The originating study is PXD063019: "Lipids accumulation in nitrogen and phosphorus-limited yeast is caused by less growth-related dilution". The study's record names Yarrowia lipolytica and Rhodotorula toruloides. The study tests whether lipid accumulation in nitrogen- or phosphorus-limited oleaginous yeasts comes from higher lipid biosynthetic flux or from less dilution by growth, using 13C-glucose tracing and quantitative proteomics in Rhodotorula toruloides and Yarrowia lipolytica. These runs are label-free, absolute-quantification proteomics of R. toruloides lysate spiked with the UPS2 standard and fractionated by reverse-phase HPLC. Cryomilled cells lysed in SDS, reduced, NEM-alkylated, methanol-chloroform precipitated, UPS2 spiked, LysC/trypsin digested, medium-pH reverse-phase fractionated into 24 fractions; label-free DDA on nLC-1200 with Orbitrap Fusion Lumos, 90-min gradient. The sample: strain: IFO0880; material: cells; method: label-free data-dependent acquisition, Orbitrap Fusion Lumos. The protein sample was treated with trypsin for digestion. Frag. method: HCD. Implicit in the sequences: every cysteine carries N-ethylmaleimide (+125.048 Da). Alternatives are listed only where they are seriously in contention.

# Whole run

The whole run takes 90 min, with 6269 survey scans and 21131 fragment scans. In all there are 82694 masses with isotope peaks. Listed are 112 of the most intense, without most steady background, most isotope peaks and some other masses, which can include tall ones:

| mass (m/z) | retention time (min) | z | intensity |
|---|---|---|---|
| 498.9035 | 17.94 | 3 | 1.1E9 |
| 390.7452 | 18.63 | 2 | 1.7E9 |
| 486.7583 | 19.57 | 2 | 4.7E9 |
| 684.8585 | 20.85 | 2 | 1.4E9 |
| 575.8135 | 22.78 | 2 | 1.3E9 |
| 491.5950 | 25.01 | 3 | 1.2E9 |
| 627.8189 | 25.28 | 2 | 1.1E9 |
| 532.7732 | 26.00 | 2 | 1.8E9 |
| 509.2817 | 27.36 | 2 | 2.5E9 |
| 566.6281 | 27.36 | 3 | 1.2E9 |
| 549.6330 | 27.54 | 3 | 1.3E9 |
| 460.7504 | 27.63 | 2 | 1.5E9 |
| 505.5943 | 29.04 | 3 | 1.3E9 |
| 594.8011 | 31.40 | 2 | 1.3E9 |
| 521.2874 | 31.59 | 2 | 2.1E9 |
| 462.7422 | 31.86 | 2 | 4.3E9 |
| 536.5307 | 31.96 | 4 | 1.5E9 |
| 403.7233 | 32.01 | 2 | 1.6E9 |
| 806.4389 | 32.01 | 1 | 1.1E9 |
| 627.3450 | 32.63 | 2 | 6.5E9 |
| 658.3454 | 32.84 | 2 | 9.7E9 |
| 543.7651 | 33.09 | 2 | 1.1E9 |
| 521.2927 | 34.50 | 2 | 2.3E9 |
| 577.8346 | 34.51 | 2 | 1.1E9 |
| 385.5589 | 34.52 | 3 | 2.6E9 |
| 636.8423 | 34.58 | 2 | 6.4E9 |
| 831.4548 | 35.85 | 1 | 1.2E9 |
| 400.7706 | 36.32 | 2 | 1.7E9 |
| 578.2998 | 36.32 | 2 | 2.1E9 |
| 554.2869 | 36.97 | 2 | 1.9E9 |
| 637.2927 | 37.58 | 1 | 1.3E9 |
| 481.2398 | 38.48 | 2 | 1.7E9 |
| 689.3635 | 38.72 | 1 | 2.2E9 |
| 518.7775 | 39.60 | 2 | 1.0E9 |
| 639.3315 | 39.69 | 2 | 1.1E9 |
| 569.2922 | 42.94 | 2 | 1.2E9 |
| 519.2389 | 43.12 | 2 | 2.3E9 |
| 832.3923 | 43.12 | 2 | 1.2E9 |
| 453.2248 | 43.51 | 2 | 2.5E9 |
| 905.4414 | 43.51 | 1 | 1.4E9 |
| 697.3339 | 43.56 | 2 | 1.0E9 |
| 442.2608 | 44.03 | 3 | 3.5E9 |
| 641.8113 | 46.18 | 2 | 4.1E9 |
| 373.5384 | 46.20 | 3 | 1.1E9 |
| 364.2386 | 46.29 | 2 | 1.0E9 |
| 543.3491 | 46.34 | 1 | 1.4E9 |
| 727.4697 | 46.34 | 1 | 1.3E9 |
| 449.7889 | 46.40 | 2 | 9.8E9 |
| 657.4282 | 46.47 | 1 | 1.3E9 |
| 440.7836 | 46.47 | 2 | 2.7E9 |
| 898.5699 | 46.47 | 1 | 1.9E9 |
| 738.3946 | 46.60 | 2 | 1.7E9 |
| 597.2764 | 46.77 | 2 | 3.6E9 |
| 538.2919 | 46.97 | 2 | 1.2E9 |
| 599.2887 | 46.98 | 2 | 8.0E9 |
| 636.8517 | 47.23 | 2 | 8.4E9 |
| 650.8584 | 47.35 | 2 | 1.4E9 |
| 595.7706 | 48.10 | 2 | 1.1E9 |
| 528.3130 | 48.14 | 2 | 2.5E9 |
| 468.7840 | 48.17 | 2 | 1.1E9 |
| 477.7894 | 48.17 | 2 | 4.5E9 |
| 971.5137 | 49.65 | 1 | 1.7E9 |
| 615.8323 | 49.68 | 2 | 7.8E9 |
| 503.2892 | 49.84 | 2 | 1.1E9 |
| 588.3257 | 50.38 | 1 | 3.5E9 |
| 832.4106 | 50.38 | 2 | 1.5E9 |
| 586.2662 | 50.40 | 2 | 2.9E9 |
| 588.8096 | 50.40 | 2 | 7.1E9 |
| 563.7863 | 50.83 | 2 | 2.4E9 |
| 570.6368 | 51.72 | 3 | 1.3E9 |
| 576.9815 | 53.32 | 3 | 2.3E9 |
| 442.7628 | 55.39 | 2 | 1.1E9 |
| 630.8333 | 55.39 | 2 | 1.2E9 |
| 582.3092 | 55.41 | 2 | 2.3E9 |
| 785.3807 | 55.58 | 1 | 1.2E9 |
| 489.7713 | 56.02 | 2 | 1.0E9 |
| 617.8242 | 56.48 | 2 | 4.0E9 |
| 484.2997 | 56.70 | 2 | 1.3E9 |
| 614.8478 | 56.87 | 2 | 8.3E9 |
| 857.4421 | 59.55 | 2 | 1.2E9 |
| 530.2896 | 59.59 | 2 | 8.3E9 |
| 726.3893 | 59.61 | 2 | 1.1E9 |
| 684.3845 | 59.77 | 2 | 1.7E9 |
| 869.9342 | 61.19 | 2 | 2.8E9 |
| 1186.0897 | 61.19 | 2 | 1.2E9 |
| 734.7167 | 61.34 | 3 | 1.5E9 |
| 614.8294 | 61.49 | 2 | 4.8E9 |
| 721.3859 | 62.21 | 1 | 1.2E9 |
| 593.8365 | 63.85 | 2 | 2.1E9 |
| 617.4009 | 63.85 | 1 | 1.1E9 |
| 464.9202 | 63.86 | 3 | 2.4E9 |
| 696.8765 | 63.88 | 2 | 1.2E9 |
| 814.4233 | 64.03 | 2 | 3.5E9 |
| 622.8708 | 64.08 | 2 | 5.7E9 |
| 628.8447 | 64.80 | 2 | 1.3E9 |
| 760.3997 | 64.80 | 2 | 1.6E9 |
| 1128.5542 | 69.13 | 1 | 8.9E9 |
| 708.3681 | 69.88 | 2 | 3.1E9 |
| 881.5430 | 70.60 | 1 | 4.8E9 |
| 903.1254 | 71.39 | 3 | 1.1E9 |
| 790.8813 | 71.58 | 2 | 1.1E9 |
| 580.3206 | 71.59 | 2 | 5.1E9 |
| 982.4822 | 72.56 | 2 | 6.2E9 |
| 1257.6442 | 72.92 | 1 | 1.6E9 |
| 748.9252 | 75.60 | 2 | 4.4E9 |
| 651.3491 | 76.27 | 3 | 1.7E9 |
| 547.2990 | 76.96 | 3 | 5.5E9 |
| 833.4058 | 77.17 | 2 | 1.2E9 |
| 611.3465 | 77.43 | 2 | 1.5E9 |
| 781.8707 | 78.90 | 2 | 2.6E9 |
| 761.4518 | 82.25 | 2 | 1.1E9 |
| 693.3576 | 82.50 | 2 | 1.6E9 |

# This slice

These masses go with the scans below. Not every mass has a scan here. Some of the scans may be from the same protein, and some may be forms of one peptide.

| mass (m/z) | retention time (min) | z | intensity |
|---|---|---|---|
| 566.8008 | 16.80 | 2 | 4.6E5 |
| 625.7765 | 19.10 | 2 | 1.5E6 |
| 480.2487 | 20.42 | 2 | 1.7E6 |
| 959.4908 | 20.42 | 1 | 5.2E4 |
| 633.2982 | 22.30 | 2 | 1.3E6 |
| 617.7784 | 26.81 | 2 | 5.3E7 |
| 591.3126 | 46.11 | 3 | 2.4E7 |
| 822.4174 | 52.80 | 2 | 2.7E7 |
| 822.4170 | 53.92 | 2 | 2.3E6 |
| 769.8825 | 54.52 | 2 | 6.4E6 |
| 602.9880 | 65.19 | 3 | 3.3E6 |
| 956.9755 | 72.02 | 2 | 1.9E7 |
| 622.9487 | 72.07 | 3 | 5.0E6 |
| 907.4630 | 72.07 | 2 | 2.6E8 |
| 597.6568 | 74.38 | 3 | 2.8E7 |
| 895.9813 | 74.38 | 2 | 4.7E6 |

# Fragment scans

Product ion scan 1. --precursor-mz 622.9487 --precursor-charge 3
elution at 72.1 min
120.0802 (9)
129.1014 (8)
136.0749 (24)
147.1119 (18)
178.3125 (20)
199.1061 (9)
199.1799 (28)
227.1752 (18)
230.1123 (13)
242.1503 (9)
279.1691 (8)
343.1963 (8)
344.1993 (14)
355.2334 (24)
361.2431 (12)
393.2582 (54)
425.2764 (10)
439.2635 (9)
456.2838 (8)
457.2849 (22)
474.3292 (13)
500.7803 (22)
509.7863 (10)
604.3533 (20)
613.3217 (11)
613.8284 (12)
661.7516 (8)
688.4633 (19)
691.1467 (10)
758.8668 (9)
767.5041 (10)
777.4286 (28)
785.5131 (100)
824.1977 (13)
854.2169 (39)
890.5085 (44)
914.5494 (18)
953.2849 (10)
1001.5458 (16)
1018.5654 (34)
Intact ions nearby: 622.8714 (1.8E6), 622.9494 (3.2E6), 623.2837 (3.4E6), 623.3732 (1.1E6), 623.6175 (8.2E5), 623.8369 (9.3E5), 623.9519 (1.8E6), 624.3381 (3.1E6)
Peptide: GDASSGYYVEPTIILTK with an iron(III) ion in place of three protons (+52.911 Da); the site is not settled (confidence 90%)
From: Multifunctional fusion protein (FGENESH: predicted gene_1.180, A0A0K3C438)
Fragment annotation:
147.1119,y1
361.2431,y3
474.3292,y4
688.4633,y6
785.5131,y7
393.2582,y7^2+
914.5494,y8
691.1467,b7
854.2169,b8
953.2849,b9
129.1014,y1-H2O
767.5041,y7-H2O
199.1061,PT internal
199.1799,II-CO internal
227.1752,II internal
425.2764,PTII internal
136.0749,Imm-Y

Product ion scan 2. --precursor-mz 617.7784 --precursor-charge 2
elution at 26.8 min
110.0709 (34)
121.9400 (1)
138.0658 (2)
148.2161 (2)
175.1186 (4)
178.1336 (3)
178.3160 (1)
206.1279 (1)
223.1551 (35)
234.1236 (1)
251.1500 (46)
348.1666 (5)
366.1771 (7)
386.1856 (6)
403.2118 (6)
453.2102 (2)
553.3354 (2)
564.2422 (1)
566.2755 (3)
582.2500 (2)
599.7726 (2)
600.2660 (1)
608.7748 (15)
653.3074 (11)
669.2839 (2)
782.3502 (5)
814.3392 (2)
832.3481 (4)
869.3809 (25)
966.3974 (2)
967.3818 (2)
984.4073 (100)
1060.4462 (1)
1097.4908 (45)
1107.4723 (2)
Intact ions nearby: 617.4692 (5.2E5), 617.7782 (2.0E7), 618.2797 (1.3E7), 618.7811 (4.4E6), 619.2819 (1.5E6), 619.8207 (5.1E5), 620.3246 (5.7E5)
Peptide: HLDSESYPMR (confidence 99%)
From: Condensin complex subunit 1 (FGENESH: predicted gene_18.102, A0A0K3CST1)
Fragment annotation:
175.1186,y1
403.2118,y3
566.2755,y4
653.3074,y5
782.3502,y6
869.3809,y7
984.4073,y8
1097.4908,y9
251.1500,b2
366.1771,b3
453.2102,b4
582.2500,b5
669.2839,b6
832.3481,b7
1060.4462,b9
386.1856,y3-NH3
966.3974,y8-H2O
967.3818,y8-NH3
348.1666,b3-H2O
564.2422,b5-H2O
814.3392,b7-H2O
223.1551,a2
608.7748,precursor-H2O^2+
110.0709,Imm-H

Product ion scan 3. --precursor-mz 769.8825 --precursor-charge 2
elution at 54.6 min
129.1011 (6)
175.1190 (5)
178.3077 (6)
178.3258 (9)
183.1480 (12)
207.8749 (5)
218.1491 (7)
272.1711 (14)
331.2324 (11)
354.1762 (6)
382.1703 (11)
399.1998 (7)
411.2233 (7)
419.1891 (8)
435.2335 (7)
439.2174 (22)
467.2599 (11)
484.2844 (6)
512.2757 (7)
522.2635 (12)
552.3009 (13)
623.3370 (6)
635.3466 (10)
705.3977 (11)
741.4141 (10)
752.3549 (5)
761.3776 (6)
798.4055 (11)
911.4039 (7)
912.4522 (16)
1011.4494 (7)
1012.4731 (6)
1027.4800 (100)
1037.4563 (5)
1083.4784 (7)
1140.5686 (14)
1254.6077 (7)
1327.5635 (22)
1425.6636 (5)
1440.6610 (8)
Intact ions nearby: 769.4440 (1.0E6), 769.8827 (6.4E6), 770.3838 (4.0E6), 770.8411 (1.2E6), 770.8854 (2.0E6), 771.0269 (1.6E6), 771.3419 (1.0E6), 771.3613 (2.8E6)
Peptide: IGNNIN[Deamidated]NYLSYPR (confidence 98%)
From: Multifunctional fusion protein (FGENESH: predicted gene_1.180, A0A0K3C438)
Fragment annotation:
175.1190,y1
272.1711,y2
435.2335,y3
522.2635,y4
635.3466,y5
798.4055,y6
912.4522,y7
1027.4800,y8
1140.5686,y9
1254.6077,y10
1425.6636,y12
399.1998,b4
512.2757,b5
382.1703,b4-NH3
484.2844,a5
761.3776,precursor-NH3^2+

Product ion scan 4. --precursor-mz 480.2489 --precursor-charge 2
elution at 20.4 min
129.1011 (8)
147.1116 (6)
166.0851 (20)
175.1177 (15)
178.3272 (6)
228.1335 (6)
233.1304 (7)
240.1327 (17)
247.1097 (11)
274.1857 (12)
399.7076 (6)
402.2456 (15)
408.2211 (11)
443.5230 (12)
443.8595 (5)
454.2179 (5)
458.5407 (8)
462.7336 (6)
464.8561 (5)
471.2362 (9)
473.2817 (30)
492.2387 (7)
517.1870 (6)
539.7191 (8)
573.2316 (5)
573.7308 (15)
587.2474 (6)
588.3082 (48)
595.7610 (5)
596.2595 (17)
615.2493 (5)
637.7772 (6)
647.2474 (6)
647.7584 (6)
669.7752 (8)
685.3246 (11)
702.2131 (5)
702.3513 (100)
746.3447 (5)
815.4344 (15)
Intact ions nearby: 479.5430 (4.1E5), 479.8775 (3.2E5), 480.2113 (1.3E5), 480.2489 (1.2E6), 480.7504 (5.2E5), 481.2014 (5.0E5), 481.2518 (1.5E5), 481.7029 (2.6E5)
Peptide: GSLNDAQVR (confidence 99%)
From: Condensin complex subunit 1 (FGENESH: predicted gene_18.102, A0A0K3CST1)
Fragment annotation:
175.1177,y1
274.1857,y2
402.2456,y3
473.2817,y4
588.3082,y5
702.3513,y6
815.4344,y7
408.2211,y7^2+
685.3246,y6-NH3
399.7076,y7-NH3^2+
240.1327,b3-H2O
228.1335,LN internal

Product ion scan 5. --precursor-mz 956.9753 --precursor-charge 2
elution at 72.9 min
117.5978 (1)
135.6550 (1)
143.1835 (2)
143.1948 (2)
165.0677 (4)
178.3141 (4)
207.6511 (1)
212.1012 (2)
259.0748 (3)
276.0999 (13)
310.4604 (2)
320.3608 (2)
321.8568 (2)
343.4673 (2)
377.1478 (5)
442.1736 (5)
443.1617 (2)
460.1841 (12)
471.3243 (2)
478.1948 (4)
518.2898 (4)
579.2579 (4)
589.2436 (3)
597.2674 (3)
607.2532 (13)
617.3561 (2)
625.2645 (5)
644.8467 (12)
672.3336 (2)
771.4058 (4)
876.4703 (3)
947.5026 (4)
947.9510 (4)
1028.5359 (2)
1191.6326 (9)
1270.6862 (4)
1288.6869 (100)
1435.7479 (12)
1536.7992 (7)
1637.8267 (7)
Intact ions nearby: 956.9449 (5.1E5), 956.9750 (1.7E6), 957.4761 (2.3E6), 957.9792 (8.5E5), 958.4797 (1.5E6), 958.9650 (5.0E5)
Peptide: M[Oxidation]QTTFPPFATSAVSGLNK (confidence 99%)
From: Mitochondrial carrier domain-containing protein (AAT19DRAFT_8889, A0A2T0AIH6)
Fragment annotation:
518.2898,y5
617.3561,y6
876.4703,y9
947.5026,y10
1191.6326,y12
1288.6869,y13
644.8467,y13^2+
1435.7479,y14
1536.7992,y15
1637.8267,y16
276.0999,b2
377.1478,b3
478.1948,b4
625.2645,b5
1270.6862,y13-H2O
212.1012,b2-CH4SO
259.0748,b2-NH3
460.1841,b4-H2O
607.2532,b5-H2O
597.2674,a5

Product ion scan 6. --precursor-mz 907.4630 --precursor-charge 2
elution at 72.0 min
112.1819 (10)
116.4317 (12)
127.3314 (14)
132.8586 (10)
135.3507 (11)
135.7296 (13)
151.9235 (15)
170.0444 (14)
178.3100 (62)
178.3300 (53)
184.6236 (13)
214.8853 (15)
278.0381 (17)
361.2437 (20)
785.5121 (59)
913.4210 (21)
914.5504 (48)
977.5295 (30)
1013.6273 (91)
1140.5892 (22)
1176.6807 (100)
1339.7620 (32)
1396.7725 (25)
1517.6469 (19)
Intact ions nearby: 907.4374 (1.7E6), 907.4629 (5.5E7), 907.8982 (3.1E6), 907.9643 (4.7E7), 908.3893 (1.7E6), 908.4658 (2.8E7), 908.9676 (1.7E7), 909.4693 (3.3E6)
Relative to scan 1, this peptide measures about 52.91 Da lighter. Shared peaks include that scan's y3, y7 and y8.
Peptide: GDASSGYYVEPTIILTK (confidence 90%)
From: Multifunctional fusion protein (FGENESH: predicted gene_1.180, A0A0K3C438)
Fragment annotation:
361.2437,y3
785.5121,y7
914.5504,y8
1013.6273,y9
1176.6807,y10
1339.7620,y11
1396.7725,y12

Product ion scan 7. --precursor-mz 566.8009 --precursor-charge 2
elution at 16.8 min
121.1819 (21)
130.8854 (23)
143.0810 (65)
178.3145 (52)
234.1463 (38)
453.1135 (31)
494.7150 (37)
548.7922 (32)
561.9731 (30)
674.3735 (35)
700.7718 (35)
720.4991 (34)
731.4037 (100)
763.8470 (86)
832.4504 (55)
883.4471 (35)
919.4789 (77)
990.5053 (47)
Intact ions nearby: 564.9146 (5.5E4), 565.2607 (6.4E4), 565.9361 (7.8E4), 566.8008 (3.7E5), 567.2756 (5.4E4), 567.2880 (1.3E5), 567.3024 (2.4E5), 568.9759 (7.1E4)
Peptide: AAASTGAAQAVSK (confidence 99%)
From: Mitochondrial carrier domain-containing protein (AAT19DRAFT_8889, A0A2T0AIH6)
Fragment annotation:
234.1463,y2
674.3735,y7
731.4037,y8
832.4504,y9
919.4789,y10
990.5053,y11
143.0810,b2

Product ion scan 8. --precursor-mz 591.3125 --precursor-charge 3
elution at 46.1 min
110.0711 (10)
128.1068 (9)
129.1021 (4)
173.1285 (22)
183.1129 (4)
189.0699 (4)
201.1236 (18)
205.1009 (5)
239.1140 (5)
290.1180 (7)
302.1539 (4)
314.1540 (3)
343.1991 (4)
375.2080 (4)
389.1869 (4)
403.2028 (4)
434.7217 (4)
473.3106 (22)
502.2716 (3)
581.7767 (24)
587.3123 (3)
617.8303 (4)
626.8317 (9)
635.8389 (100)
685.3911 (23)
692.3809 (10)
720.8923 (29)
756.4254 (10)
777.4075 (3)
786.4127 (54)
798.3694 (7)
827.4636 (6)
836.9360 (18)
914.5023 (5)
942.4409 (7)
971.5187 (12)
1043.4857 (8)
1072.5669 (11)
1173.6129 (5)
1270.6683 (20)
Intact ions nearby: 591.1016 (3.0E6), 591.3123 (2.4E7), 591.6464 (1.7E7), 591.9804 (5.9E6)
Peptide: VTMGLPTTGSAAPDPTKK (confidence 99%)
From: Mitochondrial carrier domain-containing protein (AAT19DRAFT_8889, A0A2T0AIH6)
Fragment annotation:
473.3106,y4
685.3911,y6
343.1991,y6^2+
756.4254,y7
827.4636,y8
914.5023,y9
971.5187,y10
1072.5669,y11
1173.6129,y12
587.3123,y12^2+
1270.6683,y13
635.8389,y13^2+
692.3809,y14^2+
720.8923,y15^2+
786.4127,y16^2+
836.9360,y17^2+
201.1236,b2
389.1869,b4
502.2716,b5
129.1021,y1-H2O
626.8317,y13-H2O^2+
777.4075,y16-H2O^2+
183.1129,b2-H2O
314.1540,b3-H2O
173.1285,a2
189.0699,MG internal
290.1180,TMG internal
302.1539,MGL internal
403.2028,TMGL internal

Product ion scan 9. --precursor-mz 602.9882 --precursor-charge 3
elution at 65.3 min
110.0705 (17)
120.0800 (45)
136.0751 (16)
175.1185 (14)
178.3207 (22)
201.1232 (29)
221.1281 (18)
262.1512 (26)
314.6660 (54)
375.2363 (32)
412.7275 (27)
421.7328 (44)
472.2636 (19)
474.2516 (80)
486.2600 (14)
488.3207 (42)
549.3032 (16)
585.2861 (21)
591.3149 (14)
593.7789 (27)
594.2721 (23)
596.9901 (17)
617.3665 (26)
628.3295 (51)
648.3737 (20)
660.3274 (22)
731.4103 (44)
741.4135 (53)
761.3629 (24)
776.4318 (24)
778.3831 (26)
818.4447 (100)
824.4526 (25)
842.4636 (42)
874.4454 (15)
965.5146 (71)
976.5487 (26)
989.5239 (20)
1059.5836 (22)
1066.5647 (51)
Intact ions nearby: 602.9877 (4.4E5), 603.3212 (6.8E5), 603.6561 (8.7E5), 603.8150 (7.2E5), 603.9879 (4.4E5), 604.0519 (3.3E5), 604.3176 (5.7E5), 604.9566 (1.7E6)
Peptide: RGLM[Oxidation]PGLTFSNELISR (confidence 99%)
From: BY PROTMAP: gi|472584730|gb|EMS22316.1| ribonucleoside-diphosphate reductase subunit M2 [Rhodosporidium toruloides NP11] gi|647399163|emb|CDR43674.1| RHTO0S08e04280g1_1 [Rhodosporidium toruloides] (FGENESH: predicted gene_5.431, A0A0K3CET0)
Fragment annotation:
175.1185,y1
262.1512,y2
375.2363,y3
488.3207,y4
617.3665,y5
731.4103,y6
818.4447,y7
965.5146,y8
1066.5647,y9
474.2516,b4
628.3295,b6
314.6660,b6^2+
741.4135,b7
842.4636,b8
421.7328,b8^2+
989.5239,b9
660.3274,b12^2+
824.4526,b8-H2O
412.7275,b8-H2O^2+
486.2600,b9-H2O^2+
596.9901,precursor-H2O^3+
201.1232,IS internal
120.0800,Imm-F

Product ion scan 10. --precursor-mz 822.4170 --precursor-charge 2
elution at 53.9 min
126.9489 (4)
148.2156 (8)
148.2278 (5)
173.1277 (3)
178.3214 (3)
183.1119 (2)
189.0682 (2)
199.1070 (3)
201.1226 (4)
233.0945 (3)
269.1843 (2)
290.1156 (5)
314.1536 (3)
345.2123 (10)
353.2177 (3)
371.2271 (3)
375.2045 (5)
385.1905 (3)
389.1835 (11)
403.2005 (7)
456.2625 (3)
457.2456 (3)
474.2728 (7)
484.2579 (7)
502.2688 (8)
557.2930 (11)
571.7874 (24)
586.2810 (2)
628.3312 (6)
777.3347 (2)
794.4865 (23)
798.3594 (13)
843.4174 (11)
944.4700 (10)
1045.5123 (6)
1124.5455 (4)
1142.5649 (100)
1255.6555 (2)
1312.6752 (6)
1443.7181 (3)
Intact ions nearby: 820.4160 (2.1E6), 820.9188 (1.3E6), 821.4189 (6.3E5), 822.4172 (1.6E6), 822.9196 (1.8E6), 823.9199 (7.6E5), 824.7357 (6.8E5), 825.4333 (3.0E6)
Compared with scan 8, this peptide measures about 128.10 Da lighter. Recurring here: scan 8's b2, b4 and b5. Moved by the same mass: that scan's y4 to 345.2123 (y3 here), y6 to 557.2930 (y5 here), y7 to 628.3312 (y6 here), y10 to 843.4174 (y9 here), y11 to 944.4700 (y10 here).
Peptide: VTMGLPTTGSAAPDPTK (confidence 99%)
From: Mitochondrial carrier domain-containing protein (AAT19DRAFT_8889, A0A2T0AIH6)
Fragment annotation:
345.2123,y3
557.2930,y5
628.3312,y6
843.4174,y9
944.4700,y10
1045.5123,y11
1142.5649,y12
571.7874,y12^2+
1255.6555,y13
1312.6752,y14
1443.7181,y15
201.1226,b2
389.1835,b4
502.2688,b5
385.1905,y8-NH3^2+
1124.5455,y12-H2O
183.1119,b2-H2O
314.1536,b3-H2O
484.2579,b5-H2O
173.1277,a2
474.2728,a5
189.0682,MG internal
199.1070,PT internal
233.0945,TM internal
290.1156,TMG internal
403.2005,TMGL internal

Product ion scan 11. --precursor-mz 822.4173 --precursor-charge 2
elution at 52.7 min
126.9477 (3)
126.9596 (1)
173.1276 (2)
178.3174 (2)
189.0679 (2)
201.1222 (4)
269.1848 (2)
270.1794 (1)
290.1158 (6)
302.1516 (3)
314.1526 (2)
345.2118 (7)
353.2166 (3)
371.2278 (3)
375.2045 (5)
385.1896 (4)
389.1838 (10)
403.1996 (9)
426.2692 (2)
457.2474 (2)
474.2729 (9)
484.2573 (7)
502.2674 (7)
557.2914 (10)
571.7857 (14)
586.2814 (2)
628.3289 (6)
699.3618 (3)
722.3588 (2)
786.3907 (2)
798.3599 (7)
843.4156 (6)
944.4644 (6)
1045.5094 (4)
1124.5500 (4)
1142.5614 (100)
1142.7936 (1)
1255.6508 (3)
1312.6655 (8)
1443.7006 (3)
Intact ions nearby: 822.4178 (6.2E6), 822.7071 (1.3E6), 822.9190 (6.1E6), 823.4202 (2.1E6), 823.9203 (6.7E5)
The same precursor as scan 10. The peaks in common include that scan's y9, y10, y11, y12, y12^2+, y13, y14 and y15.
Peptide: VTMGLPTTGSAAPDPTK (confidence 99%)
From: Mitochondrial carrier domain-containing protein (AAT19DRAFT_8889, A0A2T0AIH6)
Fragment annotation:
345.2118,y3
557.2914,y5
628.3289,y6
699.3618,y7
786.3907,y8
843.4156,y9
944.4644,y10
1045.5094,y11
1142.5614,y12
571.7857,y12^2+
1255.6508,y13
1312.6655,y14
1443.7006,y15
722.3588,y15^2+
201.1222,b2
389.1838,b4
502.2674,b5
385.1896,y8-NH3^2+
1124.5500,y12-H2O
314.1526,b3-H2O
484.2573,b5-H2O
173.1276,a2
474.2729,a5
189.0679,MG internal
290.1158,TMG internal
302.1516,MGL internal
403.1996,TMGL internal

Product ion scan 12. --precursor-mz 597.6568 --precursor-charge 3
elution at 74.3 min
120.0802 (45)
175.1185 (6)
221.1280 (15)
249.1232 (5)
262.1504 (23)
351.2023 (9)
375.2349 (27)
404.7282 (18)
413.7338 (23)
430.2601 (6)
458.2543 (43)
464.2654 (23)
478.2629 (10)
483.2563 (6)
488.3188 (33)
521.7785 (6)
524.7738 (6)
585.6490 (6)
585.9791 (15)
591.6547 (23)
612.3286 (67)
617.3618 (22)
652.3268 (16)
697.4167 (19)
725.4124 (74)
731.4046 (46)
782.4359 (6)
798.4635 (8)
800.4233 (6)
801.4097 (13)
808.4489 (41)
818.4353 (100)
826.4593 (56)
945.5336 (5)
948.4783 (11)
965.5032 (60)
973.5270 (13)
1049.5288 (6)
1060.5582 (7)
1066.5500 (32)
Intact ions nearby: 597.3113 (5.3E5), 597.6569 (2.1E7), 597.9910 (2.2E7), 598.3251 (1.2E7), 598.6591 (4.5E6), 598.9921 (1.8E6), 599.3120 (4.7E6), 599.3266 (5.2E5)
Relative to scan 9, the neutral mass is about 15.99 Da lighter. Recurring here: scan 9's y2, y3, y4, y5, y6, y7, y8 and y9. Moved by the same mass, divided by the ion's charge: that scan's b4 to 458.2543, b6 to 612.3286, b7 to 725.4124, b8 to 826.4593, b8^2+ to 413.7338.
Peptide: RGLMPGLTFSNELISR (confidence 99%)
From: BY PROTMAP: gi|472584730|gb|EMS22316.1| ribonucleoside-diphosphate reductase subunit M2 [Rhodosporidium toruloides NP11] gi|647399163|emb|CDR43674.1| RHTO0S08e04280g1_1 [Rhodosporidium toruloides] (FGENESH: predicted gene_5.431, A0A0K3CET0)
Fragment annotation:
175.1185,y1
262.1504,y2
375.2349,y3
488.3188,y4
617.3618,y5
731.4046,y6
818.4353,y7
965.5032,y8
483.2563,y8^2+
1066.5500,y9
458.2543,b4
612.3286,b6
725.4124,b7
826.4593,b8
413.7338,b8^2+
973.5270,b9
1060.5582,b10
652.3268,b12^2+
800.4233,y7-H2O
801.4097,y7-NH3
948.4783,y8-NH3
1049.5288,y9-NH3
524.7738,y9-H2O^2+
808.4489,b8-H2O
404.7282,b8-H2O^2+
478.2629,b9-H2O^2+
521.7785,b10-H2O^2+
430.2601,a4
697.4167,a7
798.4635,a8
945.5336,a9
591.6547,precursor-H2O^3+
221.1280,TF-CO internal
249.1232,TF internal
120.0802,Imm-F

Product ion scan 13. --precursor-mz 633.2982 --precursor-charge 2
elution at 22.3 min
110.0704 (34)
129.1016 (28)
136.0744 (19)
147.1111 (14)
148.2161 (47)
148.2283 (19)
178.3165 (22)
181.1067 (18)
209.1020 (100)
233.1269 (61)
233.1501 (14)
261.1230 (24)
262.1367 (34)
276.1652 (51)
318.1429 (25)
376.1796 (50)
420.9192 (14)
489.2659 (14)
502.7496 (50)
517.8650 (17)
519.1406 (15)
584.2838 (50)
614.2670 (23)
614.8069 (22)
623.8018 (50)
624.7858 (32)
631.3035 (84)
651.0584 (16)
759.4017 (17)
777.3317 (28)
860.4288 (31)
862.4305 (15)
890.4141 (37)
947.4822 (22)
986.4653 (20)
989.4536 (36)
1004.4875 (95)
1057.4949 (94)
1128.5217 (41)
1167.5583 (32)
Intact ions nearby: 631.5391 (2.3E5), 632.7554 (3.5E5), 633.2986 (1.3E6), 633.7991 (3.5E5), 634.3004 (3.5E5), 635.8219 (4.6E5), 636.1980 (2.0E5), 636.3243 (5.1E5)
Peptide: HAAGNYYINDK (confidence 99%)
From: Multifunctional fusion protein (FGENESH: predicted gene_1.180, A0A0K3C438)
Fragment annotation:
147.1111,y1
262.1367,y2
376.1796,y3
489.2659,y4
986.4653,y8
1057.4949,y9
1128.5217,y10
209.1020,b2
614.2670,b6
777.3317,b7
890.4141,b8
129.1016,y1-H2O
181.1067,a2
624.7858,precursor-NH3^2+
110.0704,Imm-H
136.0744,Imm-Y

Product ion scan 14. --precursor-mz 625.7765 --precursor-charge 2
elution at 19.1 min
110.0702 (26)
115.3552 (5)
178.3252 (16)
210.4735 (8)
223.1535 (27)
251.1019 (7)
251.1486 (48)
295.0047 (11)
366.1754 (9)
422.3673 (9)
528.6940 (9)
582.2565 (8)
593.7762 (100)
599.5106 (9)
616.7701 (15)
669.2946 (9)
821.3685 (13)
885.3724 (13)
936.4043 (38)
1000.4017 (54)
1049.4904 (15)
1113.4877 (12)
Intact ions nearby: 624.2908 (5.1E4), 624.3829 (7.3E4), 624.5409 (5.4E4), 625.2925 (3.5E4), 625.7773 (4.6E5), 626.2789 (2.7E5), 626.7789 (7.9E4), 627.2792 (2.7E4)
Compared with scan 2, the neutral mass is about 16.00 Da heavier. Shared peaks include that scan's b2, b3, b5 and b6. Moved by the same mass: that scan's y7 to 885.3724, y8 to 1000.4017, y9 to 1113.4877.
Peptide: HLDSESYPM[Oxidation]R (confidence 99%)
From: Condensin complex subunit 1 (FGENESH: predicted gene_18.102, A0A0K3CST1)
Fragment annotation:
885.3724,y7
1000.4017,y8
1113.4877,y9
251.1486,b2
366.1754,b3
582.2565,b5
669.2946,b6
936.4043,y8-CH4SO
1049.4904,y9-CH4SO
223.1535,a2
593.7762,precursor-CH4SO^2+
616.7701,precursor-H2O^2+
251.1019,SY internal
110.0702,Imm-H

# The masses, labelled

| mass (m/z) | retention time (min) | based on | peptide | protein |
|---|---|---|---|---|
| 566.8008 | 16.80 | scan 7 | AAASTGAAQAVSK | Mitochondrial carrier domain-containing protein (A0A2T0AIH6) |
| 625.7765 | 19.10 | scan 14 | HLDSESYPM[Oxidation]R | Condensin complex subunit 1 (A0A0K3CST1) |
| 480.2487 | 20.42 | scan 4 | GSLNDAQVR | Condensin complex subunit 1 (A0A0K3CST1) |
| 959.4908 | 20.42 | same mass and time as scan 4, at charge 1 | GSLNDAQVR | Condensin complex subunit 1 (A0A0K3CST1) |
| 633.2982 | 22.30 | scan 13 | HAAGNYYINDK | Multifunctional fusion protein (A0A0K3C438) |
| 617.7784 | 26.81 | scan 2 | HLDSESYPMR | Condensin complex subunit 1 (A0A0K3CST1) |
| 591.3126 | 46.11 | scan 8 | VTMGLPTTGSAAPDPTKK | Mitochondrial carrier domain-containing protein (A0A2T0AIH6) |
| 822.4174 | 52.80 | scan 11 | VTMGLPTTGSAAPDPTK | Mitochondrial carrier domain-containing protein (A0A2T0AIH6) |
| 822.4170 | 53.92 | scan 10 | VTMGLPTTGSAAPDPTK | Mitochondrial carrier domain-containing protein (A0A2T0AIH6) |
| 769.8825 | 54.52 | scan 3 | IGNNIN[Deamidated]NYLSYPR | Multifunctional fusion protein (A0A0K3C438) |
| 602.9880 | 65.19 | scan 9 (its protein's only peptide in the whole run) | RGLM[Oxidation]PGLTFSNELISR | BY PROTMAP: gi|472584730|gb|EMS22316.1| ribonucleoside-diphosphate reductase subunit M2 [Rhodosporidium toruloides NP11] gi|647399163|emb|CDR43674.1| RHTO0S08e04280g1_1 [Rhodosporidium toruloides] (A0A0K3CET0) (rests on one peptide) |
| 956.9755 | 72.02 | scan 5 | M[Oxidation]QTTFPPFATSAVSGLNK | Mitochondrial carrier domain-containing protein (A0A2T0AIH6) |
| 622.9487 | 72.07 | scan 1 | GDASSGYYVEPTIILTK with an iron(III) ion in place of three protons (+52.911 Da) (unlocalised) | Multifunctional fusion protein (A0A0K3C438) |
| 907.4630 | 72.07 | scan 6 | GDASSGYYVEPTIILTK | Multifunctional fusion protein (A0A0K3C438) |
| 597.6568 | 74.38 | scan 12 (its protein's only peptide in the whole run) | RGLMPGLTFSNELISR | BY PROTMAP: gi|472584730|gb|EMS22316.1| ribonucleoside-diphosphate reductase subunit M2 [Rhodosporidium toruloides NP11] gi|647399163|emb|CDR43674.1| RHTO0S08e04280g1_1 [Rhodosporidium toruloides] (A0A0K3CET0) (rests on one peptide) |
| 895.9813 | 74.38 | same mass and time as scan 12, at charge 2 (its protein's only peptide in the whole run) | RGLMPGLTFSNELISR | BY PROTMAP: gi|472584730|gb|EMS22316.1| ribonucleoside-diphosphate reductase subunit M2 [Rhodosporidium toruloides NP11] gi|647399163|emb|CDR43674.1| RHTO0S08e04280g1_1 [Rhodosporidium toruloides] (A0A0K3CET0) (rests on one peptide) |

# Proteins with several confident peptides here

- Scans 1, 3, 6 and 13: 3 peptides of Multifunctional fusion protein (FGENESH: predicted gene_1.180, A0A0K3C438). These scans cover residues 287-299, 411-427 and 489-499 of its 555 residues.
- Scans 2, 4 and 14: 2 peptides of Condensin complex subunit 1 (FGENESH: predicted gene_18.102, A0A0K3CST1). These scans cover residues 378-387 and 860-868 of its 1400 residues.
- Scans 5, 7, 8, 10 and 11: 4 peptides of Mitochondrial carrier domain-containing protein (AAT19DRAFT_8889, A0A2T0AIH6). These scans cover residues 62-74, 214-231 and 367-384 of its 384 residues.